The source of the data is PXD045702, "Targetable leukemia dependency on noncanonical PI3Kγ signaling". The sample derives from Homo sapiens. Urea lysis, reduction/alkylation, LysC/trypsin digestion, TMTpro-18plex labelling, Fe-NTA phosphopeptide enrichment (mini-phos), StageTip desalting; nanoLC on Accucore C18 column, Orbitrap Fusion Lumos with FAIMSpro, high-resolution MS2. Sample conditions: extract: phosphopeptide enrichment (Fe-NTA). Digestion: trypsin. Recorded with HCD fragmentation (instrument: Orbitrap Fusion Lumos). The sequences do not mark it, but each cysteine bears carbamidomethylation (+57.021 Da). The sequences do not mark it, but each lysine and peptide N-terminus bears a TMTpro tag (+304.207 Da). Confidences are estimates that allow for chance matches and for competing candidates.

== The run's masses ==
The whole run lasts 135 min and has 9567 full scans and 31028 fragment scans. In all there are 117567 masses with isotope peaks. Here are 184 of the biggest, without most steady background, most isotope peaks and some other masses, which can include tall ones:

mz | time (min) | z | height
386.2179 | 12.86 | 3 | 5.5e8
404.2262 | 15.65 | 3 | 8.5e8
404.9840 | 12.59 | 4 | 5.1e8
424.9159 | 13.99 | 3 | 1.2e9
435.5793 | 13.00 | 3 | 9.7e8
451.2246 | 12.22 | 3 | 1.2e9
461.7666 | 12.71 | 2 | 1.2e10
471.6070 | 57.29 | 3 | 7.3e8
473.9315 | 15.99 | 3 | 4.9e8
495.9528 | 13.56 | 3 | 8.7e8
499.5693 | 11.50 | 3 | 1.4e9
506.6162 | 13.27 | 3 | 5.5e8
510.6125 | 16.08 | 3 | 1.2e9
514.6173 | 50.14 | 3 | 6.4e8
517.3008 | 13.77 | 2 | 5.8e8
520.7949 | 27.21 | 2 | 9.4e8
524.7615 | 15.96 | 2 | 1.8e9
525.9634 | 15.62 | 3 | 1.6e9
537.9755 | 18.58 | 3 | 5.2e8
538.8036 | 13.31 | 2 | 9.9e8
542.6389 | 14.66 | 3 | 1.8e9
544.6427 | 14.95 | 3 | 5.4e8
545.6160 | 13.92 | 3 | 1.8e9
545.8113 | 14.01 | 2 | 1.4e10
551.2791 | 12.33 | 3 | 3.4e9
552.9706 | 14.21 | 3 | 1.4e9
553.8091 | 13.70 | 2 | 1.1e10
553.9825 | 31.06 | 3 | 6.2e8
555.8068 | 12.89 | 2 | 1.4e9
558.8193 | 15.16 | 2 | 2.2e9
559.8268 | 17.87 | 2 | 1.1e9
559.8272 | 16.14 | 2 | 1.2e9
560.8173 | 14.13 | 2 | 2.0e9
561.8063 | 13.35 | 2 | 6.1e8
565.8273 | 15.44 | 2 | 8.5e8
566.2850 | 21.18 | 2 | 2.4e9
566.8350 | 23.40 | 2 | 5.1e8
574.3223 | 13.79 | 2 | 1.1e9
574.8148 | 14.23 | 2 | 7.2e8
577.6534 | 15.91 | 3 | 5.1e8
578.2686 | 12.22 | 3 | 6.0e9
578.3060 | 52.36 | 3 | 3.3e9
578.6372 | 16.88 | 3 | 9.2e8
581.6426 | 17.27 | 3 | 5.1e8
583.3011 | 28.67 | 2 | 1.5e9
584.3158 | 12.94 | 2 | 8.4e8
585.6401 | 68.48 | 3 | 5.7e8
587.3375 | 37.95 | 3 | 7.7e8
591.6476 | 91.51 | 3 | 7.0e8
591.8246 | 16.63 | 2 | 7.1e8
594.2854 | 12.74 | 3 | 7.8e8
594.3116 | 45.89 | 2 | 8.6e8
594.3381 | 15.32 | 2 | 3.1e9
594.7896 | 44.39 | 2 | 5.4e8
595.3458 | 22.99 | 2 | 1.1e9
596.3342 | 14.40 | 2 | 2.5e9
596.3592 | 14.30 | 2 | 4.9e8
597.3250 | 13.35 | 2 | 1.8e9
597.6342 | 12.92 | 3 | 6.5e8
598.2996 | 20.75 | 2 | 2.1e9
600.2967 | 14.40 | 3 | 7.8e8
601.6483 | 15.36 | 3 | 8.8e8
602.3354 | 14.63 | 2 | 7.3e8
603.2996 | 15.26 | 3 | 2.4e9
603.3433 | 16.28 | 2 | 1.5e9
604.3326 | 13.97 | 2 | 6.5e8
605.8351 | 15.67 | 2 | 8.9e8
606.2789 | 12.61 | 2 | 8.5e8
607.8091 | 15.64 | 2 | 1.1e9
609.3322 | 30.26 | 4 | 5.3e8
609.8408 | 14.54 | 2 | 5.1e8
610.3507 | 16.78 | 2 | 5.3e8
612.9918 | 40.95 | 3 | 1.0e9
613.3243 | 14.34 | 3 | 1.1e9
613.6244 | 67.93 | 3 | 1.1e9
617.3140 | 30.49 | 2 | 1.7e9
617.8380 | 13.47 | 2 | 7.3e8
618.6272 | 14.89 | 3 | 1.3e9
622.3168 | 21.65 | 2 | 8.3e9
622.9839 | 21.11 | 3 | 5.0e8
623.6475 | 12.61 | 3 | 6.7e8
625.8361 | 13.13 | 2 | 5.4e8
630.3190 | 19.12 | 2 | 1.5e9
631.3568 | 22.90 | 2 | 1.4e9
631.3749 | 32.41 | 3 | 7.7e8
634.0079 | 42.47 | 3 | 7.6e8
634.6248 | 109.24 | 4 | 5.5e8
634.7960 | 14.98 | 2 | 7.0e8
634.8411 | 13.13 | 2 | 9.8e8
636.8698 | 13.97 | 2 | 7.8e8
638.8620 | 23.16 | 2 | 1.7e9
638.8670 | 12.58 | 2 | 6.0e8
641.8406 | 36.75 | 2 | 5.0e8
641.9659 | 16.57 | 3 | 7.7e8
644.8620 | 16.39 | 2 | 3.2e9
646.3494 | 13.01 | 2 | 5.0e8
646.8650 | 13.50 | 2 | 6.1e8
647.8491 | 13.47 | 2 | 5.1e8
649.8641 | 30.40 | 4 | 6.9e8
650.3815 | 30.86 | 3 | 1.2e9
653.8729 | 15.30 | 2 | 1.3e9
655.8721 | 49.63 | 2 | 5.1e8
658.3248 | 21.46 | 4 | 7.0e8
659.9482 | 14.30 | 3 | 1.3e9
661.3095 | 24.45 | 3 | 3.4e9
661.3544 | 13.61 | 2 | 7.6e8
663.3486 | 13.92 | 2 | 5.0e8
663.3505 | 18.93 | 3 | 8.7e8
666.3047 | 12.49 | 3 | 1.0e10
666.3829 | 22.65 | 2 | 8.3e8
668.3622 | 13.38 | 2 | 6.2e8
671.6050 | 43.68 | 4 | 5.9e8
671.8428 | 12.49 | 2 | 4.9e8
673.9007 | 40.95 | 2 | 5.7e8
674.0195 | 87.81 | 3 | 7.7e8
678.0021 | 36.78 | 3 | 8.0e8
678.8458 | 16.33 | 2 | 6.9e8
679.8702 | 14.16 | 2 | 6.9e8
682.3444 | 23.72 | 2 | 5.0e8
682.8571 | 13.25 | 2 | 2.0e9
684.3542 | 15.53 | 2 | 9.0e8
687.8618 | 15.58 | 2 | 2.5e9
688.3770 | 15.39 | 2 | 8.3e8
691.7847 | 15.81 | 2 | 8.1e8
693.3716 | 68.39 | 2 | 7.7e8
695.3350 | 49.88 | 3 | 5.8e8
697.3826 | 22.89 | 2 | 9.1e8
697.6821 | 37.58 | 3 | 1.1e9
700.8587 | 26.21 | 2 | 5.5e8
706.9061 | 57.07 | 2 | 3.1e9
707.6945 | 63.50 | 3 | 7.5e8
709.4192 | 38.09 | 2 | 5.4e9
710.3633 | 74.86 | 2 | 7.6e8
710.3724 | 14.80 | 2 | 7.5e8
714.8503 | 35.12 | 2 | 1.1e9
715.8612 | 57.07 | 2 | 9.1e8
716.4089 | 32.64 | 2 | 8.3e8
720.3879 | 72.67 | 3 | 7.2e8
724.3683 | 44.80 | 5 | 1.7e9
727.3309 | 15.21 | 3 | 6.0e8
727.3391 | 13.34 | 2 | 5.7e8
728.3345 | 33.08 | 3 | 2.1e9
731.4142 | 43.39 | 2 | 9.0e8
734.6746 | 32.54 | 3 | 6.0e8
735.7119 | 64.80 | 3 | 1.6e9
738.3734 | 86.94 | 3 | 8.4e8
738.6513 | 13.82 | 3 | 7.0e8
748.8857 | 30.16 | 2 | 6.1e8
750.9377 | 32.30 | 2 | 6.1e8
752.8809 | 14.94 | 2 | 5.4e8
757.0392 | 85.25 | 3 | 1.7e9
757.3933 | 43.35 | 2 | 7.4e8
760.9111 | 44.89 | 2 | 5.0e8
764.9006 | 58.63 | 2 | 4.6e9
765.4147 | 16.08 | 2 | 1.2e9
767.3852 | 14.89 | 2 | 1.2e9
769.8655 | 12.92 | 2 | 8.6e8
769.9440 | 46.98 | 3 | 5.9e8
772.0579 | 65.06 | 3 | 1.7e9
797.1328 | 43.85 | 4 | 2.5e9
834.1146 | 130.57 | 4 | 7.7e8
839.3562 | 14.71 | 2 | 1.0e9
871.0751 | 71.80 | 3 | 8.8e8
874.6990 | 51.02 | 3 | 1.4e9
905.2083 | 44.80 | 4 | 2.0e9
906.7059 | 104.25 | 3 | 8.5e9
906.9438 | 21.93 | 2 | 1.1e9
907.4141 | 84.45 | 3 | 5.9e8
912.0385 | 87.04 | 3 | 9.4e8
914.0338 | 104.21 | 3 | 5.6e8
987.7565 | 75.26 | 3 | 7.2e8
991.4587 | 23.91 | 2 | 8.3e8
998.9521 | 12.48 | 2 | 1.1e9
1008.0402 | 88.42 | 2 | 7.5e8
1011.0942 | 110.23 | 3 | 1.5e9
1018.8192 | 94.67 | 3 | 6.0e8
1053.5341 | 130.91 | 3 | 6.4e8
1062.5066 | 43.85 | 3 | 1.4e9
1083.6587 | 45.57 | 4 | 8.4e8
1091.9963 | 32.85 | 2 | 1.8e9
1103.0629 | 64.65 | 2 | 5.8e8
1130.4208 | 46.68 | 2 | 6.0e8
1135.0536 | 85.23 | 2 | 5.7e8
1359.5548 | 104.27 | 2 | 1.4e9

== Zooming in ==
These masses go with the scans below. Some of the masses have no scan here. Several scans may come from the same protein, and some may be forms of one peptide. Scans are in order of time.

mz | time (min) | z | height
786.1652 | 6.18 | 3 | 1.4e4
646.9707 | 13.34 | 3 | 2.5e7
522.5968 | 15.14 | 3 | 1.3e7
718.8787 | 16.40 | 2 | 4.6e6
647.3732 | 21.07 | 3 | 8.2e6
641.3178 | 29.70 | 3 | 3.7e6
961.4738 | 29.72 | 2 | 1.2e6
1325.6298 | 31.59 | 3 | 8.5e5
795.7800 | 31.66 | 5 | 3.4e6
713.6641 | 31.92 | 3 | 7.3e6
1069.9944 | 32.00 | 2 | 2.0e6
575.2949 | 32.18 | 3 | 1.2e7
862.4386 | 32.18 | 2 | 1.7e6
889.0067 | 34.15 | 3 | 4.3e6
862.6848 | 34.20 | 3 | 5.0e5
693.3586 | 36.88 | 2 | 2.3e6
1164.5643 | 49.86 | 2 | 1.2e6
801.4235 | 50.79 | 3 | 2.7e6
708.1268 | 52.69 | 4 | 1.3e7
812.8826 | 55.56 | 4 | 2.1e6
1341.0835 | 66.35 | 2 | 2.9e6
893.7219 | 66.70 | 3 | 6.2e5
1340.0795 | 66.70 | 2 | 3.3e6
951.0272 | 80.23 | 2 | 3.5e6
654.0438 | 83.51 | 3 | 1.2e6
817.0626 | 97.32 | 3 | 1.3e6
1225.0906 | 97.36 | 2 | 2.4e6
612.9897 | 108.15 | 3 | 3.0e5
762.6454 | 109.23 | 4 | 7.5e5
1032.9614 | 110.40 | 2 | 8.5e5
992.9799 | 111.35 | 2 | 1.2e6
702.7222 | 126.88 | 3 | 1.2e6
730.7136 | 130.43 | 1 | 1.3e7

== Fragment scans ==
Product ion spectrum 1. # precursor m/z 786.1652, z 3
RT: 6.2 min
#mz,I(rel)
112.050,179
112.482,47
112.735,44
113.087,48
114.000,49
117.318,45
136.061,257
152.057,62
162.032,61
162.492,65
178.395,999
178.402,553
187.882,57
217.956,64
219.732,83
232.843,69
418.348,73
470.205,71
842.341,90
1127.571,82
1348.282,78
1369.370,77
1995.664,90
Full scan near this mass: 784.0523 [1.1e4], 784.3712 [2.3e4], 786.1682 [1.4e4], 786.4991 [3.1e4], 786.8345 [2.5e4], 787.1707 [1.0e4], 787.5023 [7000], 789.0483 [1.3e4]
Putative peptide: none found

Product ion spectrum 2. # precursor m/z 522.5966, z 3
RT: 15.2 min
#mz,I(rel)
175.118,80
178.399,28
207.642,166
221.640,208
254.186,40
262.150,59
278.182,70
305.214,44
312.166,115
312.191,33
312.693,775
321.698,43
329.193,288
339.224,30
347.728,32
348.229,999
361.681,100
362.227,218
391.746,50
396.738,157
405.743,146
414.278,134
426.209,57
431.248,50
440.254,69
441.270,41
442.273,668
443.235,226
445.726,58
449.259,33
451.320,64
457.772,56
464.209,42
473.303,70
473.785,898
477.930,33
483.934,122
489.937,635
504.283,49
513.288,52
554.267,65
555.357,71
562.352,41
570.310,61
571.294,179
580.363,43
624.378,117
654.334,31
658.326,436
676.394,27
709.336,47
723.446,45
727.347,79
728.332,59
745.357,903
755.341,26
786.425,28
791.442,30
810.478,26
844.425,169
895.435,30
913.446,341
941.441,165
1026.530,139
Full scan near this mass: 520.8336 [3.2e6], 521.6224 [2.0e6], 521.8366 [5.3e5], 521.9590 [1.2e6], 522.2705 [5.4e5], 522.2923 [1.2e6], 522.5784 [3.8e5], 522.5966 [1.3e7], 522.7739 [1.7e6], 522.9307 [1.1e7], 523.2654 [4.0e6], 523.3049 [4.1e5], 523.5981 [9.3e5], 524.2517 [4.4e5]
Putative peptide: HLS(ph)VSSQNPGR (prob. 99%)
From: Mitogen-activated protein kinase kinase kinase 3 (MAP3K3, Q99759)
What each peak is: y1 = 175.118, b1^2+ = 221.640, b2^2+ = 278.182, intact tag = 305.214, y3-17 = 312.166, b3-98^2+ = 312.693, y3 = 329.193, b3^2+ = 361.681, b4-98^2+ = 362.227, b5-98^2+ = 405.743, a1 = 414.278, y4-17 = 426.209, b1 = 442.273, y4 = 443.235, b5-18^2+ = 445.726, b6-98^2+ = 449.259, prec-98^3+ = 489.937, b7-98^2+ = 513.288, y5-17 = 554.267, b2 = 555.357, b8-98^2+ = 570.310, y5 = 571.294, b3-98 = 624.378, y6 = 658.326, b4-98 = 723.446, y7-18 = 727.347, y7-17 = 728.332, y7 = 745.357, b5-98 = 810.478, y8 = 844.425, y9-98 = 913.446, y10-98 = 1026.530

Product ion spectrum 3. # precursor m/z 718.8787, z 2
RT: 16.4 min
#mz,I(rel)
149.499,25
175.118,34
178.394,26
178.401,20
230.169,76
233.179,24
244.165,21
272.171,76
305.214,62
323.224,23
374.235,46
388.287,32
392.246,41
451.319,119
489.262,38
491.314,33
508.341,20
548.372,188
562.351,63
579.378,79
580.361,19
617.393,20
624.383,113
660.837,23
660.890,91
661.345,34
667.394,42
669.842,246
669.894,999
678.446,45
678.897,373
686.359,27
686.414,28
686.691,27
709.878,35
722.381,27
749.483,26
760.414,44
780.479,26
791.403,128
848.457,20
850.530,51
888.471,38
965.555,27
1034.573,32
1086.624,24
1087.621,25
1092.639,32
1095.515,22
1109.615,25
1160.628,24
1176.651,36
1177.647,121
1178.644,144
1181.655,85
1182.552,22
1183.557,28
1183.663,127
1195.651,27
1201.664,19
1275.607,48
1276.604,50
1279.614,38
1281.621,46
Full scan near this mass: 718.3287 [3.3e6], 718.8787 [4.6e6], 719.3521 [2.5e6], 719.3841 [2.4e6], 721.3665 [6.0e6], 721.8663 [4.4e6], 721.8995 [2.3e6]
Putative peptide: SVACS(ph)PK (prob. 95%)
From: Serine/threonine-protein kinase SMG1 (SMG1, Q96Q15)
What each peak is: intact tag = 305.214, b1 = 392.246, y1 = 451.319, b2 = 491.314, y2 = 548.372, b3 = 562.351, y3-98 = 617.393, prec-98^2+ = 669.894, prec-18^2+ = 709.878, b4 = 722.381, b5-98 = 791.403, y5-98 = 848.457

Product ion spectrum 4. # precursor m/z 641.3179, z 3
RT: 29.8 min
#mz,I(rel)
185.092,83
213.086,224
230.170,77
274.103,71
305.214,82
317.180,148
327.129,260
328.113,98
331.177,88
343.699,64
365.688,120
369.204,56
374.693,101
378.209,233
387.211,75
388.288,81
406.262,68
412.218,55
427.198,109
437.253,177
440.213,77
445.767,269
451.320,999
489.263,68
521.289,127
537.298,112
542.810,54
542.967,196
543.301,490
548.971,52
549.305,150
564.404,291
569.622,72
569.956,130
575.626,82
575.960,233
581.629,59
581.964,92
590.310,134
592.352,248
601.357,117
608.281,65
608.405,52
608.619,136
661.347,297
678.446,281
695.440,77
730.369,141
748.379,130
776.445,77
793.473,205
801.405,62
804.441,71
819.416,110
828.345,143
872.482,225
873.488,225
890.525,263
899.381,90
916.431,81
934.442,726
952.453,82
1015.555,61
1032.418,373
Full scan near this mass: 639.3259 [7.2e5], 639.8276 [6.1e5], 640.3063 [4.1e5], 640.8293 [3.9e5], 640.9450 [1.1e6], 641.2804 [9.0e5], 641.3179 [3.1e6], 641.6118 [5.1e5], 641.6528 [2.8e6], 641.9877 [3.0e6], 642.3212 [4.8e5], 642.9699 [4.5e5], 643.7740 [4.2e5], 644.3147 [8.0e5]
Putative peptide: TDS(ph)ASADPDNLK (prob. 99%)
From: Serine/threonine-protein kinase SMG1 (SMG1, Q96Q15)
What each peak is: int. DP-28 = 185.092, int. DP = 213.086, int. SAD = 274.103, intact tag = 305.214, int. PDN = 327.129, int. DPD = 328.113, b1 = 406.262, y5-17^2+ = 437.253, int. PDNL = 440.213, y5^2+ = 445.767, y1 = 451.320, b2 = 521.289, y2 = 564.404, b3-98 = 590.310, b4-98 = 661.347, y3 = 678.446, b5-98 = 748.379, y4-17 = 776.445, y4 = 793.473, b6-98 = 819.416, b5-18 = 828.345, y5 = 890.525, b6-18 = 899.381, b7-98 = 934.442, b7 = 1032.418

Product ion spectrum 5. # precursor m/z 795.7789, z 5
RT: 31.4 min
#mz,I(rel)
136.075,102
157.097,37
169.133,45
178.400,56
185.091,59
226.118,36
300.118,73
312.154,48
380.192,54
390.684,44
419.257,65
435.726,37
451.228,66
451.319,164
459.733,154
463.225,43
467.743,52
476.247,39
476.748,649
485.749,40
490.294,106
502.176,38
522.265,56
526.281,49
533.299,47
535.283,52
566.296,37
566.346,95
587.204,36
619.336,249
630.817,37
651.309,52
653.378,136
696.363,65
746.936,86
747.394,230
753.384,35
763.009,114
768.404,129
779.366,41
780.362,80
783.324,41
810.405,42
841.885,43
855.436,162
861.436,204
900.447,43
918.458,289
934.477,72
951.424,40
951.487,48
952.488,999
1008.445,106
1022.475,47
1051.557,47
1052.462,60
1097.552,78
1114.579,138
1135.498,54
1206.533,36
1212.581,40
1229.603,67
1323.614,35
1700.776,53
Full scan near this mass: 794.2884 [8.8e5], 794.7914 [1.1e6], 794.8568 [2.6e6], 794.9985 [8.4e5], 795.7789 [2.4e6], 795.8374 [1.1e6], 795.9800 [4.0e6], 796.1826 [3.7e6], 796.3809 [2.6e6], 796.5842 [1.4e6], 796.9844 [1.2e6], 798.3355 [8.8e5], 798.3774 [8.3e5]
Putative peptide: NAEQNGPVDGQGDNPGPQAAEQGTDTAVPSDSDK (prob. 90%)
From: Heat shock 70 kDa protein 4 (HSPA4, P34932)
What each peak is: int. PS-28 = 157.097, int. PS = 185.091, int. PQ = 226.118, int. PSD = 300.118, int. PVD = 312.154, int. PGPQ = 380.192, b1 = 419.257, int. PGPQA = 451.228, y1 = 451.319, y6-18^2+ = 467.743, y6^2+ = 476.748, b2 = 490.294, int. PSDSD = 502.176, int. PGPQAA = 522.265, y7^2+ = 526.281, y2 = 566.346, b3 = 619.336, y3 = 653.378, b4 = 747.394, y4 = 768.404, y5 = 855.436, b5 = 861.436, b6-18 = 900.447, b6 = 918.458, y6-18 = 934.477, y6 = 952.488, y7 = 1051.557, b8-17 = 1097.552, b8 = 1114.579, b9-17 = 1212.581, b9 = 1229.603, b14 = 1700.776

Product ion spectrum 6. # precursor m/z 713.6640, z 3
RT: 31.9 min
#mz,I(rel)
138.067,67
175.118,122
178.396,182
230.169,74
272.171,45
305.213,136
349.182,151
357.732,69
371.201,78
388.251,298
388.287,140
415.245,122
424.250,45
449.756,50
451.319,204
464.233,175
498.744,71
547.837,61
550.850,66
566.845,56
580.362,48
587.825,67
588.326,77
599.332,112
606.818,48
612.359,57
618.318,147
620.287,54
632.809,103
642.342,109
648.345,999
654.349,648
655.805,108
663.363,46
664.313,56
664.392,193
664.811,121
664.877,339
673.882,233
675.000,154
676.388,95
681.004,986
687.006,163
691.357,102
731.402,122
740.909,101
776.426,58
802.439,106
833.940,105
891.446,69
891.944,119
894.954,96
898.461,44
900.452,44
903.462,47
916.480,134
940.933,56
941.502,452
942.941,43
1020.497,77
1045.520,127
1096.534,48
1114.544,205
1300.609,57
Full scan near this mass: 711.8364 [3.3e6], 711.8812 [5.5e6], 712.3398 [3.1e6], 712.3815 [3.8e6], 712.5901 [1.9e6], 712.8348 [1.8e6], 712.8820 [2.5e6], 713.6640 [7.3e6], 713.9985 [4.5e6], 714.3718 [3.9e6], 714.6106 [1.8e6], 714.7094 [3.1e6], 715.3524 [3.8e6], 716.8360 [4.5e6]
Putative peptide: LRS(ph)ADS(ph)ENALSVQER (prob. 99%)
From: Mitogen-activated protein kinase kinase kinase 3 (MAP3K3, Q99759)
What each peak is: y1 = 175.118, intact tag = 305.213, b4-98^2+ = 357.732, b3^2+ = 371.201, b5-98^2+ = 415.245, b5^2+ = 464.233, b6-98^2+ = 498.744, y5 = 618.318, b8-98^2+ = 620.287, b9-98^2+ = 655.805, prec-98^3+ = 681.004, y6 = 731.402, y7 = 802.439, y8 = 916.480, y9 = 1045.520, y10-98 = 1114.544, y12-98 = 1300.609

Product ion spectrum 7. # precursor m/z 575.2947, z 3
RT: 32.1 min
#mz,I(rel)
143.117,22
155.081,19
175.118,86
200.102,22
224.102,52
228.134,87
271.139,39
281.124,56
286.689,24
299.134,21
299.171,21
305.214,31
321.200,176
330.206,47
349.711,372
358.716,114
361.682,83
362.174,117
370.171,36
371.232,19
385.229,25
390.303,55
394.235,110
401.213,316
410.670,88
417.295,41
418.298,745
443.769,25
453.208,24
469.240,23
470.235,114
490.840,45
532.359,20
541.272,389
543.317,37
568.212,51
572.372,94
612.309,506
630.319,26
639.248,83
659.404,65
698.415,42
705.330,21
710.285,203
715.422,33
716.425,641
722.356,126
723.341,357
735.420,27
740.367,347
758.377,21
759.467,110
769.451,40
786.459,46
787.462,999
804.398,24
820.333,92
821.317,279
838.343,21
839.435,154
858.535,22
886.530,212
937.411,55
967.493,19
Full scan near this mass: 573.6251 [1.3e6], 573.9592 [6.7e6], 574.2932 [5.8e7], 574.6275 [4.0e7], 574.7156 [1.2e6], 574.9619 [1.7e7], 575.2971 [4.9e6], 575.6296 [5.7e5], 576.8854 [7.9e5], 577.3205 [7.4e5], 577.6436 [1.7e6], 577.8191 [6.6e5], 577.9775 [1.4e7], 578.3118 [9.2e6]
Putative peptide: LPGSGAVQAAS(ph)PER (prob. 99%)
From: Threonylcarbamoyl-AMP synthase (YRDC, Q86U90)
What each peak is: int. PG = 155.081, y1 = 175.118, int. QA = 200.102, int. VQ = 228.134, y5-98^2+ = 271.139, int. PGSG = 299.134, int. AVQ = 299.171, intact tag = 305.214, int. PGSGA = 370.171, a1 = 390.303, y3 = 401.213, y7-18^2+ = 410.670, b1 = 418.298, int. PGSGAV = 469.240, y4-98 = 470.235, y5-98 = 541.272, y4 = 568.212, b3 = 572.372, y6-98 = 612.309, y5 = 639.248, b4 = 659.404, b5-18 = 698.415, y6 = 710.285, b5 = 716.425, y7-98 = 740.367, a6 = 759.467, b6-18 = 769.451, b6 = 787.462, y7-18 = 820.333, y7-17 = 821.317, y7 = 838.343, y8-98 = 839.435, a7 = 858.535, b7 = 886.530, y8 = 937.411, y10-98 = 967.493

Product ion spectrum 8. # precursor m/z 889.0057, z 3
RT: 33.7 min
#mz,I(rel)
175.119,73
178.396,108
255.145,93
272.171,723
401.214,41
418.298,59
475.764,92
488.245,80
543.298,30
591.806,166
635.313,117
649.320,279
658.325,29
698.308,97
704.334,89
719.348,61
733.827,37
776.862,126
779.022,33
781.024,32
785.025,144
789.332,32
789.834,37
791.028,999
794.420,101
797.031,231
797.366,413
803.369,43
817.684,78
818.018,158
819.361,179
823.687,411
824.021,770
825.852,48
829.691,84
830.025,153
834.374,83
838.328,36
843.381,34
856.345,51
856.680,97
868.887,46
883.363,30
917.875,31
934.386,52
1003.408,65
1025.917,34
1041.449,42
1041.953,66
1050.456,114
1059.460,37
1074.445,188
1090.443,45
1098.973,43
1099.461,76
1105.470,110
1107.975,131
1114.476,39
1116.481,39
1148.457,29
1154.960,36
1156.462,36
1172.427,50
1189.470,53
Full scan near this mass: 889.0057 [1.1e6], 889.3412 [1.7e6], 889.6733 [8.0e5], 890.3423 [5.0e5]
Putative peptide: LSSSDRYS(ph)DAS(ph)DDS(ph)FSEPR (prob. 98%)
From: CTP synthase 2 (CTPS2, Q9NRF8)
What each peak is: y1 = 175.119, y2-17 = 255.145, y2 = 272.171, y3 = 401.214, b1 = 418.298, b6^2+ = 475.764, y4 = 488.245, b8-98^2+ = 591.806, y5 = 635.313, b9-98^2+ = 649.320, b9^2+ = 698.308, y6-98 = 704.334, b10^2+ = 733.827, b5 = 794.420, y7-98 = 819.361, b12-98^2+ = 825.852, prec-98^3+ = 856.345, prec-98^3+ 13C = 856.680, b13-98^2+ = 883.363, y8-98 = 934.386, y10-98 = 1172.427

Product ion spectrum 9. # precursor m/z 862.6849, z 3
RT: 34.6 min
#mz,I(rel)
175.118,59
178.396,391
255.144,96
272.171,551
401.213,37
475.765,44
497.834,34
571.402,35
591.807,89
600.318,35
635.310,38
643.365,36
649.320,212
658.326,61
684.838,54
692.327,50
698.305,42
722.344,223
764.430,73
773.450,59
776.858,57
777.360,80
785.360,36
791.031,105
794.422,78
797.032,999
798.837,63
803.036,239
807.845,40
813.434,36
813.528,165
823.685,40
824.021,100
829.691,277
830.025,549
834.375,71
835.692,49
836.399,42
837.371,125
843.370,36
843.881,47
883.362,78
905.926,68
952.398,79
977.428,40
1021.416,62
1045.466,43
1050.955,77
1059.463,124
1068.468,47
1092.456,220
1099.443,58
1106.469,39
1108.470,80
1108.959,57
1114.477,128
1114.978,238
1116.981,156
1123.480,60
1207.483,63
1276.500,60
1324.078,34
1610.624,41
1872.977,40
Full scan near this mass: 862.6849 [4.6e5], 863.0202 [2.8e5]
Putative peptide: LSSSDRYS(ph)DAS(ph)DDSFSEPR isolated at M+1 (prob. 95%)
From: CTP synthase 2 (CTPS2, Q9NRF8)
What each peak is: y1 = 175.118, y2-17 = 255.144, y2 = 272.171, y3 = 401.213, b6^2+ = 475.765, b8-98^2+ = 591.807, y5 = 635.310, b9-98^2+ = 649.320, b10-98^2+ = 684.838, b9^2+ = 698.305, y6 = 722.344, b5 = 794.422, prec-98^3+ = 829.691, prec-98^3+ 13C = 830.025, y7 = 837.371, b13-98^2+ = 883.362, y8 = 952.398, y9-98 = 1021.416, y10-98 = 1092.456, y11-98 = 1207.483

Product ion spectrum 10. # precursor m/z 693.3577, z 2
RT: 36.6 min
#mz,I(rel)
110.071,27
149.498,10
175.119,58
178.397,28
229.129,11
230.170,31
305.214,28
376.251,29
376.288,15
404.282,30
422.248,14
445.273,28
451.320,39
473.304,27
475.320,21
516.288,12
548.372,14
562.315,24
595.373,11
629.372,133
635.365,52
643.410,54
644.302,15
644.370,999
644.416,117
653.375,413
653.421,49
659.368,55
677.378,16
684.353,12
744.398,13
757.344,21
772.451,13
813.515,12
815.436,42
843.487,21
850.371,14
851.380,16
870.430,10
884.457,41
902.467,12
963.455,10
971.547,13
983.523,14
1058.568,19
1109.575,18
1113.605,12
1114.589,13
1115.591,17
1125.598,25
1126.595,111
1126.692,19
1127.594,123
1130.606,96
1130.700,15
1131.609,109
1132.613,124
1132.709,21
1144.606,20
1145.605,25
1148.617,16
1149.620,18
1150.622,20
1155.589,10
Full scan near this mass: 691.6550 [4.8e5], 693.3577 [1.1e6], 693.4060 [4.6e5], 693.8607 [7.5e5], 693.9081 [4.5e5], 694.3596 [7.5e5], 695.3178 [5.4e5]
Putative peptide: VS(ph)ADLAQAAR (prob. 99%)
From: Disrupted in schizophrenia 1 protein (DISC1, Q9NRI5)
What each peak is: y1 = 175.119, y2-17 = 229.129, intact tag = 305.214, a1 = 376.288, b1 = 404.282, b2-98 = 473.304, y5 = 516.288, y6 = 629.372, prec-98^2+ = 644.370, b4-98 = 659.368, prec-18^2+ = 684.353, y7 = 744.398, b4 = 757.344, b5-98 = 772.451, y8 = 815.436, b6-98 = 843.487, b5 = 870.430, y9-98 = 884.457, b7-98 = 971.547

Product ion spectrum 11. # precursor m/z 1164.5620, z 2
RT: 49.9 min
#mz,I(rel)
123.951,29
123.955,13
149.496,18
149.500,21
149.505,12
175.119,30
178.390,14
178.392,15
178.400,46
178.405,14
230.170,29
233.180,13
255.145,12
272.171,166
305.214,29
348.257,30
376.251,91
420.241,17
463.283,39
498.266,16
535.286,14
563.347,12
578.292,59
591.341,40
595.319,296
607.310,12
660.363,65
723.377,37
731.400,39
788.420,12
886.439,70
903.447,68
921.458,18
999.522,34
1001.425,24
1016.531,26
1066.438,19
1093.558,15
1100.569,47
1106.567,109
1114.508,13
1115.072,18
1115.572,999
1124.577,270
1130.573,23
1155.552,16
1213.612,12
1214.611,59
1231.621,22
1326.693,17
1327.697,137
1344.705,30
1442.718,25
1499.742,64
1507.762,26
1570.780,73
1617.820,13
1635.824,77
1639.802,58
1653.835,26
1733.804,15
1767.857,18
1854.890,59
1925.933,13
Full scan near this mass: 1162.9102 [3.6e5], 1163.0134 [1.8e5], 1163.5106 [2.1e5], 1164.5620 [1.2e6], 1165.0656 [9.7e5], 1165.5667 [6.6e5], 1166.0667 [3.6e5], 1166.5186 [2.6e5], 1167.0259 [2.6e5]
Putative peptide: ASQS(ph)AGDINTIYQPPEPR (prob. 99%)
From: Mitogen-activated protein kinase kinase kinase 3 (MAP3K3, Q99759)
What each peak is: y1 = 175.119, y2-17 = 255.145, y2 = 272.171, intact tag = 305.214, a1 = 348.257, b1 = 376.251, b2 = 463.283, y4 = 498.266, a3 = 563.347, y5-17 = 578.292, b3 = 591.341, y5 = 595.319, b4-98 = 660.363, y6 = 723.377, b5-98 = 731.400, b6-98 = 788.420, y7 = 886.439, b7-98 = 903.447, y8 = 999.522, b7 = 1001.425, b8-98 = 1016.531, y9 = 1100.569, b8 = 1114.508, prec-98^2+ = 1115.572, b9-98 = 1130.573, prec-18^2+ = 1155.552, y10 = 1214.611, b10-98 = 1231.621, y11 = 1327.697, b11-98 = 1344.705, y12 = 1442.718, y13 = 1499.742, b12-98 = 1507.762, y14 = 1570.780, b13-98 = 1635.824, y15-98 = 1639.802, b13 = 1733.804, y16-98 = 1767.857, y17-98 = 1854.890

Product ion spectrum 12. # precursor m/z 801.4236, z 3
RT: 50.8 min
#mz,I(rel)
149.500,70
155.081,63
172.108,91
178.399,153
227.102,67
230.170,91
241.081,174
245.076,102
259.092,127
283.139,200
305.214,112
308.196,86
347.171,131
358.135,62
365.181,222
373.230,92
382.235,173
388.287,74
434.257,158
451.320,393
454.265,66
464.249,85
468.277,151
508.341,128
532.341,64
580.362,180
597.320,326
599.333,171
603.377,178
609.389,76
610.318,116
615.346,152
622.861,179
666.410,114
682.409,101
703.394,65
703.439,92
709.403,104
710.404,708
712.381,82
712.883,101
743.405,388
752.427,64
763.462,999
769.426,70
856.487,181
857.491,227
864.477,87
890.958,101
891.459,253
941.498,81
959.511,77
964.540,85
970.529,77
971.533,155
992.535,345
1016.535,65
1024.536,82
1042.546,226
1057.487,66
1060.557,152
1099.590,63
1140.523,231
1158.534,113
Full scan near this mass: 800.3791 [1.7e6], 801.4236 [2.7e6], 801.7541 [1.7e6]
Putative peptide: NLATS(ph)ADTPPSTVPGTGK (prob. 55%); else NLAT(ph)SADTPPSTVPGTGK (prob. 40%)
Same sequence; the site is what is uncertain.
From: Serine/threonine-protein kinase SMG1 (SMG1, Q96Q15)
What each peak is for the first candidate: intact tag = 305.214, y5-18^2+ = 373.230, y5^2+ = 382.235, y1 = 451.320, y2 = 508.341, b2 = 532.341, b3 = 603.377, y3 = 609.389, y10^2+ = 622.861, y4 = 666.410, y5 = 763.462, b7-98 = 959.511, b7 = 1057.487, b8-98 = 1060.557, b8-18 = 1140.523, b8 = 1158.534

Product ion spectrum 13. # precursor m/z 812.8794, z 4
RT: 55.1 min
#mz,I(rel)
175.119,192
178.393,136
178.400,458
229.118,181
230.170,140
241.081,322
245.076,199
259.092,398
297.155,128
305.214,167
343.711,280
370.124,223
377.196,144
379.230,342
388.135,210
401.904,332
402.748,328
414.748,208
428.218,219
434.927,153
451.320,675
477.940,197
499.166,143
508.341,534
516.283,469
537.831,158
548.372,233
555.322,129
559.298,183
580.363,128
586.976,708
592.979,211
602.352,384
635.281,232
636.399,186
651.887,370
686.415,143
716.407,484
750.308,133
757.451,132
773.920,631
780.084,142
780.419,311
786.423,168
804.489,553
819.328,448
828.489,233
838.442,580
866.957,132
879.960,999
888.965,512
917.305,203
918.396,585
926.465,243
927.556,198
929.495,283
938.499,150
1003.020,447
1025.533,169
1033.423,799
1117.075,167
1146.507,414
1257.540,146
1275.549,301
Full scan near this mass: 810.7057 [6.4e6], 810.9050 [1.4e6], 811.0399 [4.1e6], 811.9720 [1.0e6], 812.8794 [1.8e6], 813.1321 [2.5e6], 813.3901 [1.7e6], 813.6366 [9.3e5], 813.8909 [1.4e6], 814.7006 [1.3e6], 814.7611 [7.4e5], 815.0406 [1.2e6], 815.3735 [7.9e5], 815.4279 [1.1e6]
Putative peptide: HKAEEVEDETVELDVS(ph)DEEMAR (prob. 90%)
From: M-phase phosphoprotein 6 (MPHOSPH6, Q99547)
What each peak is: y1 = 175.119, int. EV = 229.118, int. EE-18 = 241.081, int. ED = 245.076, int. EE = 259.092, intact tag = 305.214, y3 = 377.196, b5^3+ = 401.904, b6^3+ = 434.927, b7^3+ = 477.940, b8^3+ = 516.283, b4^2+ = 537.831, b9^3+ = 559.298, b10^3+ = 592.979, b5^2+ = 602.352, y5 = 635.281, b6^2+ = 651.887, b7^2+ = 716.407, y6 = 750.308, b8^2+ = 773.920, y7-98 = 819.328, b9^2+ = 838.442, b10-18^2+ = 879.960, b10^2+ = 888.965, y7 = 917.305, y8-98 = 918.396, b11-18^2+ = 929.495, b11^2+ = 938.499, b12^2+ = 1003.020, y9-98 = 1033.423, b14^2+ = 1117.075, y10-98 = 1146.507, y11-98 = 1275.549

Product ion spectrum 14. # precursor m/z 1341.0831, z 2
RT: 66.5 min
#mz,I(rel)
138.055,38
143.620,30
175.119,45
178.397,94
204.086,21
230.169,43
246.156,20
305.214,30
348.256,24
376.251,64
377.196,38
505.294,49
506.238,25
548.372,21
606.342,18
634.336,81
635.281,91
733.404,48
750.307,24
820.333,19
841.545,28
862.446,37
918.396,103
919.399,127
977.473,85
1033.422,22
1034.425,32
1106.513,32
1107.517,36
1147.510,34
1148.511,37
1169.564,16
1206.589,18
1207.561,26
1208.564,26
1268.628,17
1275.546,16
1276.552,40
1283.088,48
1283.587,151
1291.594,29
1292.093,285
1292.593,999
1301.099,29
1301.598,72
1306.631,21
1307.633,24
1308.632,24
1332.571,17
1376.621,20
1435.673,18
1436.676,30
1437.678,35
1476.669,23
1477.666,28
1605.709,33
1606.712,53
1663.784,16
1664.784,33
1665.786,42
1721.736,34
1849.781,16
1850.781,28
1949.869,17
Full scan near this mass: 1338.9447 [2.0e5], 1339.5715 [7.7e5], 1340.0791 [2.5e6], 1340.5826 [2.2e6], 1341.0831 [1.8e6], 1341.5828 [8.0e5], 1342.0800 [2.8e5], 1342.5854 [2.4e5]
Putative peptide: AEEVEDETVELDVS(ph)DEEMAR isolated at M+2 (prob. 99%)
From: M-phase phosphoprotein 6 (MPHOSPH6, Q99547)
What each peak is: y1 = 175.119, y2 = 246.156, intact tag = 305.214, a1 = 348.256, b1 = 376.251, y3 = 377.196, b2 = 505.294, y4 = 506.238, a3 = 606.342, b3 = 634.336, y5 = 635.281, b4 = 733.404, y6 = 750.307, b5 = 862.446, y8-98 = 918.396, y8-98 13C = 919.399, b6 = 977.473, y9-98 = 1033.422, y9-98 13C = 1034.425, b7 = 1106.513, b7 13C = 1107.517, b8 = 1207.561, b8 13C = 1208.564, y11-98 = 1275.546, y11-98 13C = 1276.552, b9 = 1306.631, b9 13C = 1307.633, b9 13C2 = 1308.632, b10 = 1435.673, b10 13C = 1436.676, b10 13C2 = 1437.678, b12 = 1663.784, b12 13C = 1664.784, b12 13C2 = 1665.786

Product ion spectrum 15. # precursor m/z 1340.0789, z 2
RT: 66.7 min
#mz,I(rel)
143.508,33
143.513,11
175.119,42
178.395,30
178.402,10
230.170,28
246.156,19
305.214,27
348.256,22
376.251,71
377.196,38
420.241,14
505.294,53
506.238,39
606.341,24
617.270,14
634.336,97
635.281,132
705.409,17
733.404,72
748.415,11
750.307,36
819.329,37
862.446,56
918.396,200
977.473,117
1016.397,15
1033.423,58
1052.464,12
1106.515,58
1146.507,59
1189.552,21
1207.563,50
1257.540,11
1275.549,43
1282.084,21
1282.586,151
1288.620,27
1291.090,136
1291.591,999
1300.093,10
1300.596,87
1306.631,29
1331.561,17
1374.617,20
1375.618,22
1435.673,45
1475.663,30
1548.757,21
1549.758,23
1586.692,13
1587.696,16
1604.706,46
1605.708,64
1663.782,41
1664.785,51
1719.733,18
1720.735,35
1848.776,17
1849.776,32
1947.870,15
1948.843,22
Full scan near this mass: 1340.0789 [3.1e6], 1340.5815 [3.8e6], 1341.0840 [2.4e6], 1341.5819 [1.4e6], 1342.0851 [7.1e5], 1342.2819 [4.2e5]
Relative to scan 13, this peptide measures about 569.35 Da lighter. The peaks in common include that scan's y1, y3, y5 and y6.
Putative peptide: AEEVEDETVELDVS(ph)DEEMAR (prob. 99%)
From: M-phase phosphoprotein 6 (MPHOSPH6, Q99547)
What each peak is: y1 = 175.119, y2 = 246.156, intact tag = 305.214, a1 = 348.256, b1 = 376.251, y3 = 377.196, b2 = 505.294, y4 = 506.238, a3 = 606.341, y5-18 = 617.270, b3 = 634.336, y5 = 635.281, a4 = 705.409, b4 = 733.404, y6 = 750.307, y7-98 = 819.329, b5 = 862.446, y8-98 = 918.396, b6 = 977.473, y9-98 = 1033.423, b7 = 1106.515, y10-98 = 1146.507, b8-18 = 1189.552, b8 = 1207.563, y11-98 = 1275.549, b9-18 = 1288.620, prec-98^2+ = 1291.090, b9 = 1306.631, prec-17^2+ = 1331.561, y12-98 = 1374.617, y12-98 13C = 1375.618, b10 = 1435.673, y13-98 = 1475.663, b11 = 1548.757, b11 13C = 1549.758, y14-98 = 1604.706, y14-98 13C = 1605.708, b12 = 1663.782, b12 13C = 1664.785, y15-98 = 1719.733, y15-98 13C = 1720.735, y16-98 = 1848.776, y16-98 13C = 1849.776

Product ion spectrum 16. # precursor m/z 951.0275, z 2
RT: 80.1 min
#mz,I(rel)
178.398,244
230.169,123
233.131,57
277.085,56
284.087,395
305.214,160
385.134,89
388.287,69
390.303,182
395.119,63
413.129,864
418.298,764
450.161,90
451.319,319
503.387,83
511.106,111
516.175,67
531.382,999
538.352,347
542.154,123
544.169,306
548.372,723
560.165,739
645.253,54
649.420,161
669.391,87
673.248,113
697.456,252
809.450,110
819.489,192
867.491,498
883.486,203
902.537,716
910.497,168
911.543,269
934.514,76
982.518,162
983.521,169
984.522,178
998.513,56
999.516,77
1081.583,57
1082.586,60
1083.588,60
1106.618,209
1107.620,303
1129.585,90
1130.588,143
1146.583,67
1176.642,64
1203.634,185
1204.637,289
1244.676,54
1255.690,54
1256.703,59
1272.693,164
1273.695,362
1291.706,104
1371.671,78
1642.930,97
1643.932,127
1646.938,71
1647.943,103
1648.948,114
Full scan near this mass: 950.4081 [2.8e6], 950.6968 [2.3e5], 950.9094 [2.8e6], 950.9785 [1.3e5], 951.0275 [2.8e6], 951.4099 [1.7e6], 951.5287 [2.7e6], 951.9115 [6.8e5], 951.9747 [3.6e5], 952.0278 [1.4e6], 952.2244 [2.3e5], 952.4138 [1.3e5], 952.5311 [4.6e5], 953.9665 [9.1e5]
Putative peptide: LLPS(ph)PVTCTPK (prob. 99%)
From: Zinc finger protein 692 (ZNF692, Q9BU19)
What each peak is: intact tag = 305.214, a1 = 390.303, b1 = 418.298, y1 = 451.319, a2 = 503.387, b2 = 531.382, y2 = 548.372, y3 = 649.420, b4-98 = 697.456, y4 = 809.450, y5 = 910.497, y7 = 1106.618, y9-98 = 1272.693

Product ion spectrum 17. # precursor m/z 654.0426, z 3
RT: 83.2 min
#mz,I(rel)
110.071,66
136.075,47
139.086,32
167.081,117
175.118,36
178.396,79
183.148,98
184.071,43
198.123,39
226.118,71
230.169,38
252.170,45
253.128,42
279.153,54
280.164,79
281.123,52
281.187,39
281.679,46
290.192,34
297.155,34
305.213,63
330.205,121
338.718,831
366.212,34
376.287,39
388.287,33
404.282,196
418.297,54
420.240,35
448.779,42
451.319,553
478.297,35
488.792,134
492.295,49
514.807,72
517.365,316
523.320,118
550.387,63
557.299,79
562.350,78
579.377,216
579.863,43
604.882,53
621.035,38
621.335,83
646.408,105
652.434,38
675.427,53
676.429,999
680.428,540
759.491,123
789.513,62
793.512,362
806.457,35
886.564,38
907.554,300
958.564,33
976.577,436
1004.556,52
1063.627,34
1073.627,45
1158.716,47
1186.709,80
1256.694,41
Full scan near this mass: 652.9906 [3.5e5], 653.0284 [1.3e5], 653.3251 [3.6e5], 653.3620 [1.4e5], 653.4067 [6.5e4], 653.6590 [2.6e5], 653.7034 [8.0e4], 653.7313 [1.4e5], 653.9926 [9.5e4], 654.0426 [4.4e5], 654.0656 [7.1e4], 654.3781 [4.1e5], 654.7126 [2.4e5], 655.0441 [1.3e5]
Putative peptide: VIYINS(ph)PLPQK (prob. 99%)
From: Little elongation complex subunit 2 (ICE2, Q659A1)
What each peak is: Imm-Y = 136.075, int. PQ-28 = 198.123, int. PQ = 226.118, y2-17^2+ = 281.679, y2^2+ = 290.192, intact tag = 305.213, y3-17^2+ = 330.205, y3^2+ = 338.718, a1 = 376.287, b1 = 404.282, y1 = 451.319, y6-98^2+ = 478.297, b2 = 517.365, y2-17 = 562.350, y2 = 579.377, a3 = 652.434, y3 = 676.429, b3 = 680.428, y4 = 789.513, b4 = 793.512, y5 = 886.564, b5 = 907.554, b6-98 = 976.577, b7-98 = 1073.627, b8-98 = 1186.709

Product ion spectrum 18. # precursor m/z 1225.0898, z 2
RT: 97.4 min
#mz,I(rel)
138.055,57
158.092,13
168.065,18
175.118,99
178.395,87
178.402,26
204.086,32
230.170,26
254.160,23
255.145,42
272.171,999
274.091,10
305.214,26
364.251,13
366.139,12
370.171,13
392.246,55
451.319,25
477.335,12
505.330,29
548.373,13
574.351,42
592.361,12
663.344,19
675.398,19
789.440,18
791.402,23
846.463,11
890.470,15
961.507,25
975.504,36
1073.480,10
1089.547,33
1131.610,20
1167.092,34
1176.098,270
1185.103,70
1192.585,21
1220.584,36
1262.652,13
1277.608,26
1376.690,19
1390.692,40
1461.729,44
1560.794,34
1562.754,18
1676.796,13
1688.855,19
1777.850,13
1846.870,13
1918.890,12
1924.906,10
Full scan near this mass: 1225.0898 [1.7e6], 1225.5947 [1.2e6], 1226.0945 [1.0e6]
Putative peptide: SLS(ph)TNGENMGLAVQYLDPR (prob. 85%); else SLST(ph)NGENMGLAVQYLDPR (prob. 15%)
Same sequence; the site is what is uncertain.
From: Mitogen-activated protein kinase kinase kinase 3 (MAP3K3, Q99759)
What each peak is for the first candidate: y1-17 = 158.092, y1 = 175.118, y2-18 = 254.160, y2-17 = 255.145, y2 = 272.171, intact tag = 305.214, a1 = 364.251, y3-17 = 370.171, b1 = 392.246, a2 = 477.335, b2 = 505.330, b3-98 = 574.351, y5 = 663.344, b4-98 = 675.398, b5-98 = 789.440, y6 = 791.402, b6-98 = 846.463, y7 = 890.470, y8 = 961.507, b7-98 = 975.504, b7 = 1073.480, b8-98 = 1089.547, y10 = 1131.610, prec-98^2+ = 1176.098, b9-98 = 1220.584, y11 = 1262.652, b10-98 = 1277.608, y12 = 1376.690, b11-98 = 1390.692, b12-98 = 1461.729, b13-98 = 1560.794, y14 = 1562.754, y15 = 1676.796, b14-98 = 1688.855, y16 = 1777.850, y17-98 = 1846.870

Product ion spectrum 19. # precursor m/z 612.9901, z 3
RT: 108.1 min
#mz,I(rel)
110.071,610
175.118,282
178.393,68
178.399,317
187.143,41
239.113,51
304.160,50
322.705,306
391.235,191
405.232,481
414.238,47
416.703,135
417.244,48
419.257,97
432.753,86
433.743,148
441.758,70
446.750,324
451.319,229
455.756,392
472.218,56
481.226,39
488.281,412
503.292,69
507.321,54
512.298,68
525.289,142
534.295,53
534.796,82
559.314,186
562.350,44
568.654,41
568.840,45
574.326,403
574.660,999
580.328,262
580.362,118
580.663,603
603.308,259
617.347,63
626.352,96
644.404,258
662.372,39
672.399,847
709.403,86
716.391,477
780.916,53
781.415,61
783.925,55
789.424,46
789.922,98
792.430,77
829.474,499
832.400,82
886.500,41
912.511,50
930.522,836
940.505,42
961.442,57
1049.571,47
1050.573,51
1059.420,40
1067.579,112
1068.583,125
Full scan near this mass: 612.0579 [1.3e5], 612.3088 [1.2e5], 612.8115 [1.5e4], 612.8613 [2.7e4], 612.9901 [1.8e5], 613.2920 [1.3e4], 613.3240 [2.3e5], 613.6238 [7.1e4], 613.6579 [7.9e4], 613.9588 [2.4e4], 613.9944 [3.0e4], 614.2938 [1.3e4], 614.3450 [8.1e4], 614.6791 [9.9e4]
Putative peptide: NAS(ph)IHTLLDALER (prob. 99%)
From: Tumor necrosis factor receptor superfamily member 10A (TNFRSF10A, O00220)
What each peak is: Imm-H = 110.071, y1 = 175.118, int. HT = 239.113, y2 = 304.160, b5-98^2+ = 405.232, y3 = 417.244, b1 = 419.257, b6-98^2+ = 455.756, y4 = 488.281, b7-98^2+ = 512.298, y9-18^2+ = 525.289, y9^2+ = 534.295, b3-98 = 559.314, b8-98^2+ = 568.840, prec-98^3+ = 580.328, y5 = 603.308, b9-98^2+ = 626.352, b4-98 = 672.399, y6 = 716.391, y7 = 829.474, y8-18 = 912.511, y8 = 930.522, y9-18 = 1049.571, y9-18 13C = 1050.573, y9 = 1067.579, y9 13C = 1068.583

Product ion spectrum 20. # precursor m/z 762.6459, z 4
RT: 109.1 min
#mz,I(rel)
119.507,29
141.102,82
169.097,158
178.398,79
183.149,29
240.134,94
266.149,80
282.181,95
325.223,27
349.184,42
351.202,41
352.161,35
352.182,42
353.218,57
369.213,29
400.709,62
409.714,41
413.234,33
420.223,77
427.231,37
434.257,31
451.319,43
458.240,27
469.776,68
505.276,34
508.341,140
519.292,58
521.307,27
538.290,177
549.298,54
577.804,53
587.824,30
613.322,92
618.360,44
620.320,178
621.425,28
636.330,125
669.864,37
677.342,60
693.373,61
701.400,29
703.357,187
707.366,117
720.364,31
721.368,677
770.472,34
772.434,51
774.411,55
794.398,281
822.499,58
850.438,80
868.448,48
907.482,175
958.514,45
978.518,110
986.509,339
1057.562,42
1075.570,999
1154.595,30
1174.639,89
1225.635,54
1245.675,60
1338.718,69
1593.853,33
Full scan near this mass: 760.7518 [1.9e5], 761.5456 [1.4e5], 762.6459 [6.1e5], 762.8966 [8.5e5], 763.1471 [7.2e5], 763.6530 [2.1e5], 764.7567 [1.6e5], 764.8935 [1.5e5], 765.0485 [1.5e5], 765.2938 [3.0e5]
Putative peptide: EGETPPAPAALSS(ph)PLAVPALSASSLSSR (prob. 85%); else EGETPPAPAALS(ph)SPLAVPALSASSLSSR (prob. 15%)
Same sequence; the site is what is uncertain.
From: Zinc finger protein 692 (ZNF692, Q9BU19)
What each peak is for the first candidate: int. PA-28 = 141.102, int. PA = 169.097, int. APA = 240.134, y5-18^2+ = 266.149, int. PLA = 282.181, y3 = 349.184, int. PAAL = 353.218, int. PALS = 369.213, b1 = 434.257, int. PPAPAA = 505.276, int. PAPAAL = 521.307, y11^2+ = 538.290, y5 = 549.298, y12^2+ = 587.824, b3 = 620.320, y6 = 636.330, a4 = 693.373, b4-18 = 703.357, y7 = 707.366, b4 = 721.368, y8 = 794.398, y9 = 907.482, a7 = 958.514, y10 = 978.518, b7 = 986.509, y11-18 = 1057.562, y11 = 1075.570, b9 = 1154.595, y12 = 1174.639, b10 = 1225.635, y13 = 1245.675, b11 = 1338.718

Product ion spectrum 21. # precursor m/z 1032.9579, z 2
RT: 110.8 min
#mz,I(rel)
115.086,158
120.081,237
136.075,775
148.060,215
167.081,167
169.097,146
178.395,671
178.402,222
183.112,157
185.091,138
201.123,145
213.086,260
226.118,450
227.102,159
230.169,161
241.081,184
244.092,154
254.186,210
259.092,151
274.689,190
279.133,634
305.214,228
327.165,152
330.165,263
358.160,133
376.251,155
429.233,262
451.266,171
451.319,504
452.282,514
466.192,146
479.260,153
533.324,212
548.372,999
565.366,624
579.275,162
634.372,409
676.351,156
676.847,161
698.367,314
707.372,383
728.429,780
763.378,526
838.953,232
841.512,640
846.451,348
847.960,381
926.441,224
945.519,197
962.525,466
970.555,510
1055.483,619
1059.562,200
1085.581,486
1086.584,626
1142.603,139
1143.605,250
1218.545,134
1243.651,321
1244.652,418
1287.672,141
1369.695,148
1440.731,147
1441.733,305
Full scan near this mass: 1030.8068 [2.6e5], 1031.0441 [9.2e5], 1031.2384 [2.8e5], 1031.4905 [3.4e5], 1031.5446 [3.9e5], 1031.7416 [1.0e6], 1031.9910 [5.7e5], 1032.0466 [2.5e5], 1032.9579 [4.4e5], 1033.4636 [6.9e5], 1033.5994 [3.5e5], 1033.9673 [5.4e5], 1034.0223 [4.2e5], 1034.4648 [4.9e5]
Putative peptide: FIYLEDGTGS(ph)AVS(ph)LE (prob. 95%)
From: Tumor necrosis factor receptor superfamily member 10A (TNFRSF10A, O00220)
What each peak is: Imm-F = 120.081, Imm-Y = 136.075, y1 = 148.060, intact tag = 305.214, y3-98 = 330.165, int. LED = 358.160, y4-98 = 429.233, b1 = 452.282, b2 = 565.366, b3 = 728.429, b4 = 841.512, b5 = 970.555, b6 = 1085.581, b6 13C = 1086.584, b7 = 1142.603, b8 = 1243.651, b8 13C = 1244.652, b10-98 = 1369.695, b11-98 = 1440.731

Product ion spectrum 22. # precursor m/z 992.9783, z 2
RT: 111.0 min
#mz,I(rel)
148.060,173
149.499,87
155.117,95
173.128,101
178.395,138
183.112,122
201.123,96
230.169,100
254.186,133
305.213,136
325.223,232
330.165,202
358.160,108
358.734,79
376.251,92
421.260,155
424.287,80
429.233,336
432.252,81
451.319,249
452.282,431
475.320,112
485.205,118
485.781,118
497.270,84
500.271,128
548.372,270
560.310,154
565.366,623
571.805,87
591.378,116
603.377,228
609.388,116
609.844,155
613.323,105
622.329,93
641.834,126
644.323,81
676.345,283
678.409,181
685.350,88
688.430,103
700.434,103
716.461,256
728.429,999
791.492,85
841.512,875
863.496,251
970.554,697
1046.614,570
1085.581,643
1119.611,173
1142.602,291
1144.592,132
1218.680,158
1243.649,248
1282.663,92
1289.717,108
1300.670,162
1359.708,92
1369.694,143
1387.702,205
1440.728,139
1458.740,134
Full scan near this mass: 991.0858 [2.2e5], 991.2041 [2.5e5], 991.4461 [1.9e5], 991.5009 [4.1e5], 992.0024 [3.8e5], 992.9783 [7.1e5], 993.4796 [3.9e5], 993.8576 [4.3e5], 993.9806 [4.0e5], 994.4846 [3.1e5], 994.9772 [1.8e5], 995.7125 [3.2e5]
Compared with scan 21, this peptide measures about 79.96 Da lighter. The peaks in common include that scan's b2, b3, b4, b5, b6, b7, b8 and y1.
Putative peptide: FIYLEDGTGSAVS(ph)LE (prob. 99%)
From: Tumor necrosis factor receptor superfamily member 10A (TNFRSF10A, O00220)
What each peak is: y1 = 148.060, intact tag = 305.213, y3-98 = 330.165, int. LED = 358.160, a1 = 424.287, y4-98 = 429.233, b1 = 452.282, y5-98 = 500.271, b2 = 565.366, y7-98 = 644.323, a3 = 700.434, b3 = 728.429, b4 = 841.512, b5 = 970.554, b6 = 1085.581, b7 = 1142.602, b8 = 1243.649, b9-18 = 1282.663, b9 = 1300.670, a10 = 1359.708, b10-18 = 1369.694, b10 = 1387.702, b11-18 = 1440.728, b11 = 1458.740

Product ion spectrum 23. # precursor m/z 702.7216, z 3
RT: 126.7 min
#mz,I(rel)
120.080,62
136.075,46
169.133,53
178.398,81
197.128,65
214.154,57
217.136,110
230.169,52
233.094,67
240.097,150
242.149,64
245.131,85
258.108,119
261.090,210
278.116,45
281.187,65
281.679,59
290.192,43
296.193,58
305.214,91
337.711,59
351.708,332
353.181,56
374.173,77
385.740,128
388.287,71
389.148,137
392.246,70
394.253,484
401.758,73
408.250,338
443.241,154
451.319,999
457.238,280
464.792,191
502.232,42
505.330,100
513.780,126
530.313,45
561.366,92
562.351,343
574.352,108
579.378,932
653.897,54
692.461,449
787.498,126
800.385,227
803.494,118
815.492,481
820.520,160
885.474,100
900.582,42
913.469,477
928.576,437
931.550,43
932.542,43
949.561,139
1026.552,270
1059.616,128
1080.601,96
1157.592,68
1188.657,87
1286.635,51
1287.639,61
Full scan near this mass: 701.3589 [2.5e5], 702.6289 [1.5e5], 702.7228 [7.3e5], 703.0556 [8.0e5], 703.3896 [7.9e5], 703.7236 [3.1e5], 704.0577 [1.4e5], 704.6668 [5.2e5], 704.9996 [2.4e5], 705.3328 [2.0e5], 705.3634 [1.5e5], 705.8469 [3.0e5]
Putative peptide: SLS(ph)QILMEQLQK (prob. 99%)
From: Little elongation complex subunit 2 (ICE2, Q659A1)
What each peak is: int. QI-28 = 214.154, int. LM-28 = 217.136, int. ME-28 = 233.094, int. EQ-18 = 240.097, int. QI = 242.149, int. LM = 245.131, int. EQ = 258.108, int. ME = 261.090, y2-17^2+ = 281.679, y2^2+ = 290.192, intact tag = 305.214, int. LME = 374.173, int. MEQ = 389.148, b1 = 392.246, y1 = 451.319, int. LMEQ = 502.232, b2 = 505.330, y2-18 = 561.366, y2-17 = 562.351, b3-98 = 574.352, y2 = 579.378, y3 = 692.461, b4 = 800.385, y4-17 = 803.494, b5-98 = 815.492, y4 = 820.520, a5 = 885.474, b5 = 913.469, b6-98 = 928.576, y5-18 = 931.550, y5-17 = 932.542, y5 = 949.561, b6 = 1026.552, b7-98 = 1059.616, y6 = 1080.601, b7 = 1157.592, b8-98 = 1188.657, b8 = 1286.635, b8 13C = 1287.639

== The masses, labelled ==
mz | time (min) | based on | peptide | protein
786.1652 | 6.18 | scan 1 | unknown | -
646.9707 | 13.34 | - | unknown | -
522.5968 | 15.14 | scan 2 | HLS(ph)VSSQNPGR | MAP3K3
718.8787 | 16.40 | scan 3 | SVACS(ph)PK | SMG1
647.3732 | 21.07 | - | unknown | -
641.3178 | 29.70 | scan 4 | TDS(ph)ASADPDNLK | SMG1
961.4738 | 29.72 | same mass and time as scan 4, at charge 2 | TDS(ph)ASADPDNLK | SMG1
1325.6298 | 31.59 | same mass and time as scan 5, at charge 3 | NAEQNGPVDGQGDNPGPQAAEQGTDTAVPSDSDK | HSPA4
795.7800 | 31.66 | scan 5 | NAEQNGPVDGQGDNPGPQAAEQGTDTAVPSDSDK | HSPA4
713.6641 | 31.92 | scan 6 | LRS(ph)ADS(ph)ENALSVQER | MAP3K3
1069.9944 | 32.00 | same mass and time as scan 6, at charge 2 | LRS(ph)ADS(ph)ENALSVQER | MAP3K3
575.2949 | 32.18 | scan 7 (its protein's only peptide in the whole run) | LPGSGAVQAAS(ph)PER | YRDC (rests on one peptide)
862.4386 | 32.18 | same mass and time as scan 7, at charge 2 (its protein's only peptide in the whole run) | LPGSGAVQAAS(ph)PER | YRDC (rests on one peptide)
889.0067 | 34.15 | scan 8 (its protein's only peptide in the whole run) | LSSSDRYS(ph)DAS(ph)DDS(ph)FSEPR | CTPS2 (rests on one peptide)
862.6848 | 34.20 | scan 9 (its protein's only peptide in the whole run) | LSSSDRYS(ph)DAS(ph)DDSFSEPR isolated at M+1 | CTPS2 (rests on one peptide)
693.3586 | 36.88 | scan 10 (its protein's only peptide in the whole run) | VS(ph)ADLAQAAR | DISC1 (rests on one peptide)
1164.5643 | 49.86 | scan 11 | ASQS(ph)AGDINTIYQPPEPR | MAP3K3
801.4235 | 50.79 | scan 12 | NLATS(ph)ADTPPSTVPGTGK (site uncertain) | SMG1
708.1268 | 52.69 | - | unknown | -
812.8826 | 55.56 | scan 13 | HKAEEVEDETVELDVS(ph)DEEMAR | MPHOSPH6
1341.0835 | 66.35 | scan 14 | AEEVEDETVELDVS(ph)DEEMAR isolated at M+2 | MPHOSPH6
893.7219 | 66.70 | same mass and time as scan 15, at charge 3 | AEEVEDETVELDVS(ph)DEEMAR | MPHOSPH6
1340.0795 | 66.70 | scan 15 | AEEVEDETVELDVS(ph)DEEMAR | MPHOSPH6
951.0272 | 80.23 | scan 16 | LLPS(ph)PVTCTPK | ZNF692
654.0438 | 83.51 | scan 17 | VIYINS(ph)PLPQK | ICE2
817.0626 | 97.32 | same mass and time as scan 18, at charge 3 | SLS(ph)TNGENMGLAVQYLDPR (site uncertain) | MAP3K3
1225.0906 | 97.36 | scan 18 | SLS(ph)TNGENMGLAVQYLDPR (site uncertain) | MAP3K3
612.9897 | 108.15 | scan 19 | NAS(ph)IHTLLDALER | TNFRSF10A
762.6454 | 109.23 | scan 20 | EGETPPAPAALSS(ph)PLAVPALSASSLSSR (site uncertain) | ZNF692
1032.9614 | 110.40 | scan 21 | FIYLEDGTGS(ph)AVS(ph)LE | TNFRSF10A
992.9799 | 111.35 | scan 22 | FIYLEDGTGSAVS(ph)LE | TNFRSF10A
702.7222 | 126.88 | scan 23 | SLS(ph)QILMEQLQK | ICE2
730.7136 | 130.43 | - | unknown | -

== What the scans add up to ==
- Scans 2, 6, 11 and 18: 4 peptides of Mitogen-activated protein kinase kinase kinase 3 (MAP3K3, Q99759). These scans cover residues 144-161, 164-174, 314-332 and 335-349 of its 626 residues.
- Scans 3, 4 and 12: 3 peptides of Serine/threonine-protein kinase SMG1 (SMG1, Q96Q15). These scans cover residues 32-43 and 3566-3590 of its 3661 residues.
- Scans 13, 14 and 15: 2 peptides of M-phase phosphoprotein 6 (MPHOSPH6, Q99547). These scans cover residues 95-116 of its 160 residues.
- Scans 16 and 20: 2 peptides of Zinc finger protein 692 (ZNF692, Q9BU19). These scans cover residues 228-266 of its 519 residues.
- Scans 17 and 23: 2 peptides of Little elongation complex subunit 2 (ICE2, Q659A1). These scans cover residues 321-331 and 455-466 of its 982 residues.
- Scans 19, 21 and 22: 2 peptides of Tumor necrosis factor receptor superfamily member 10A (TNFRSF10A, O00220). These scans cover residues 422-434 and 454-468 of its 468 residues.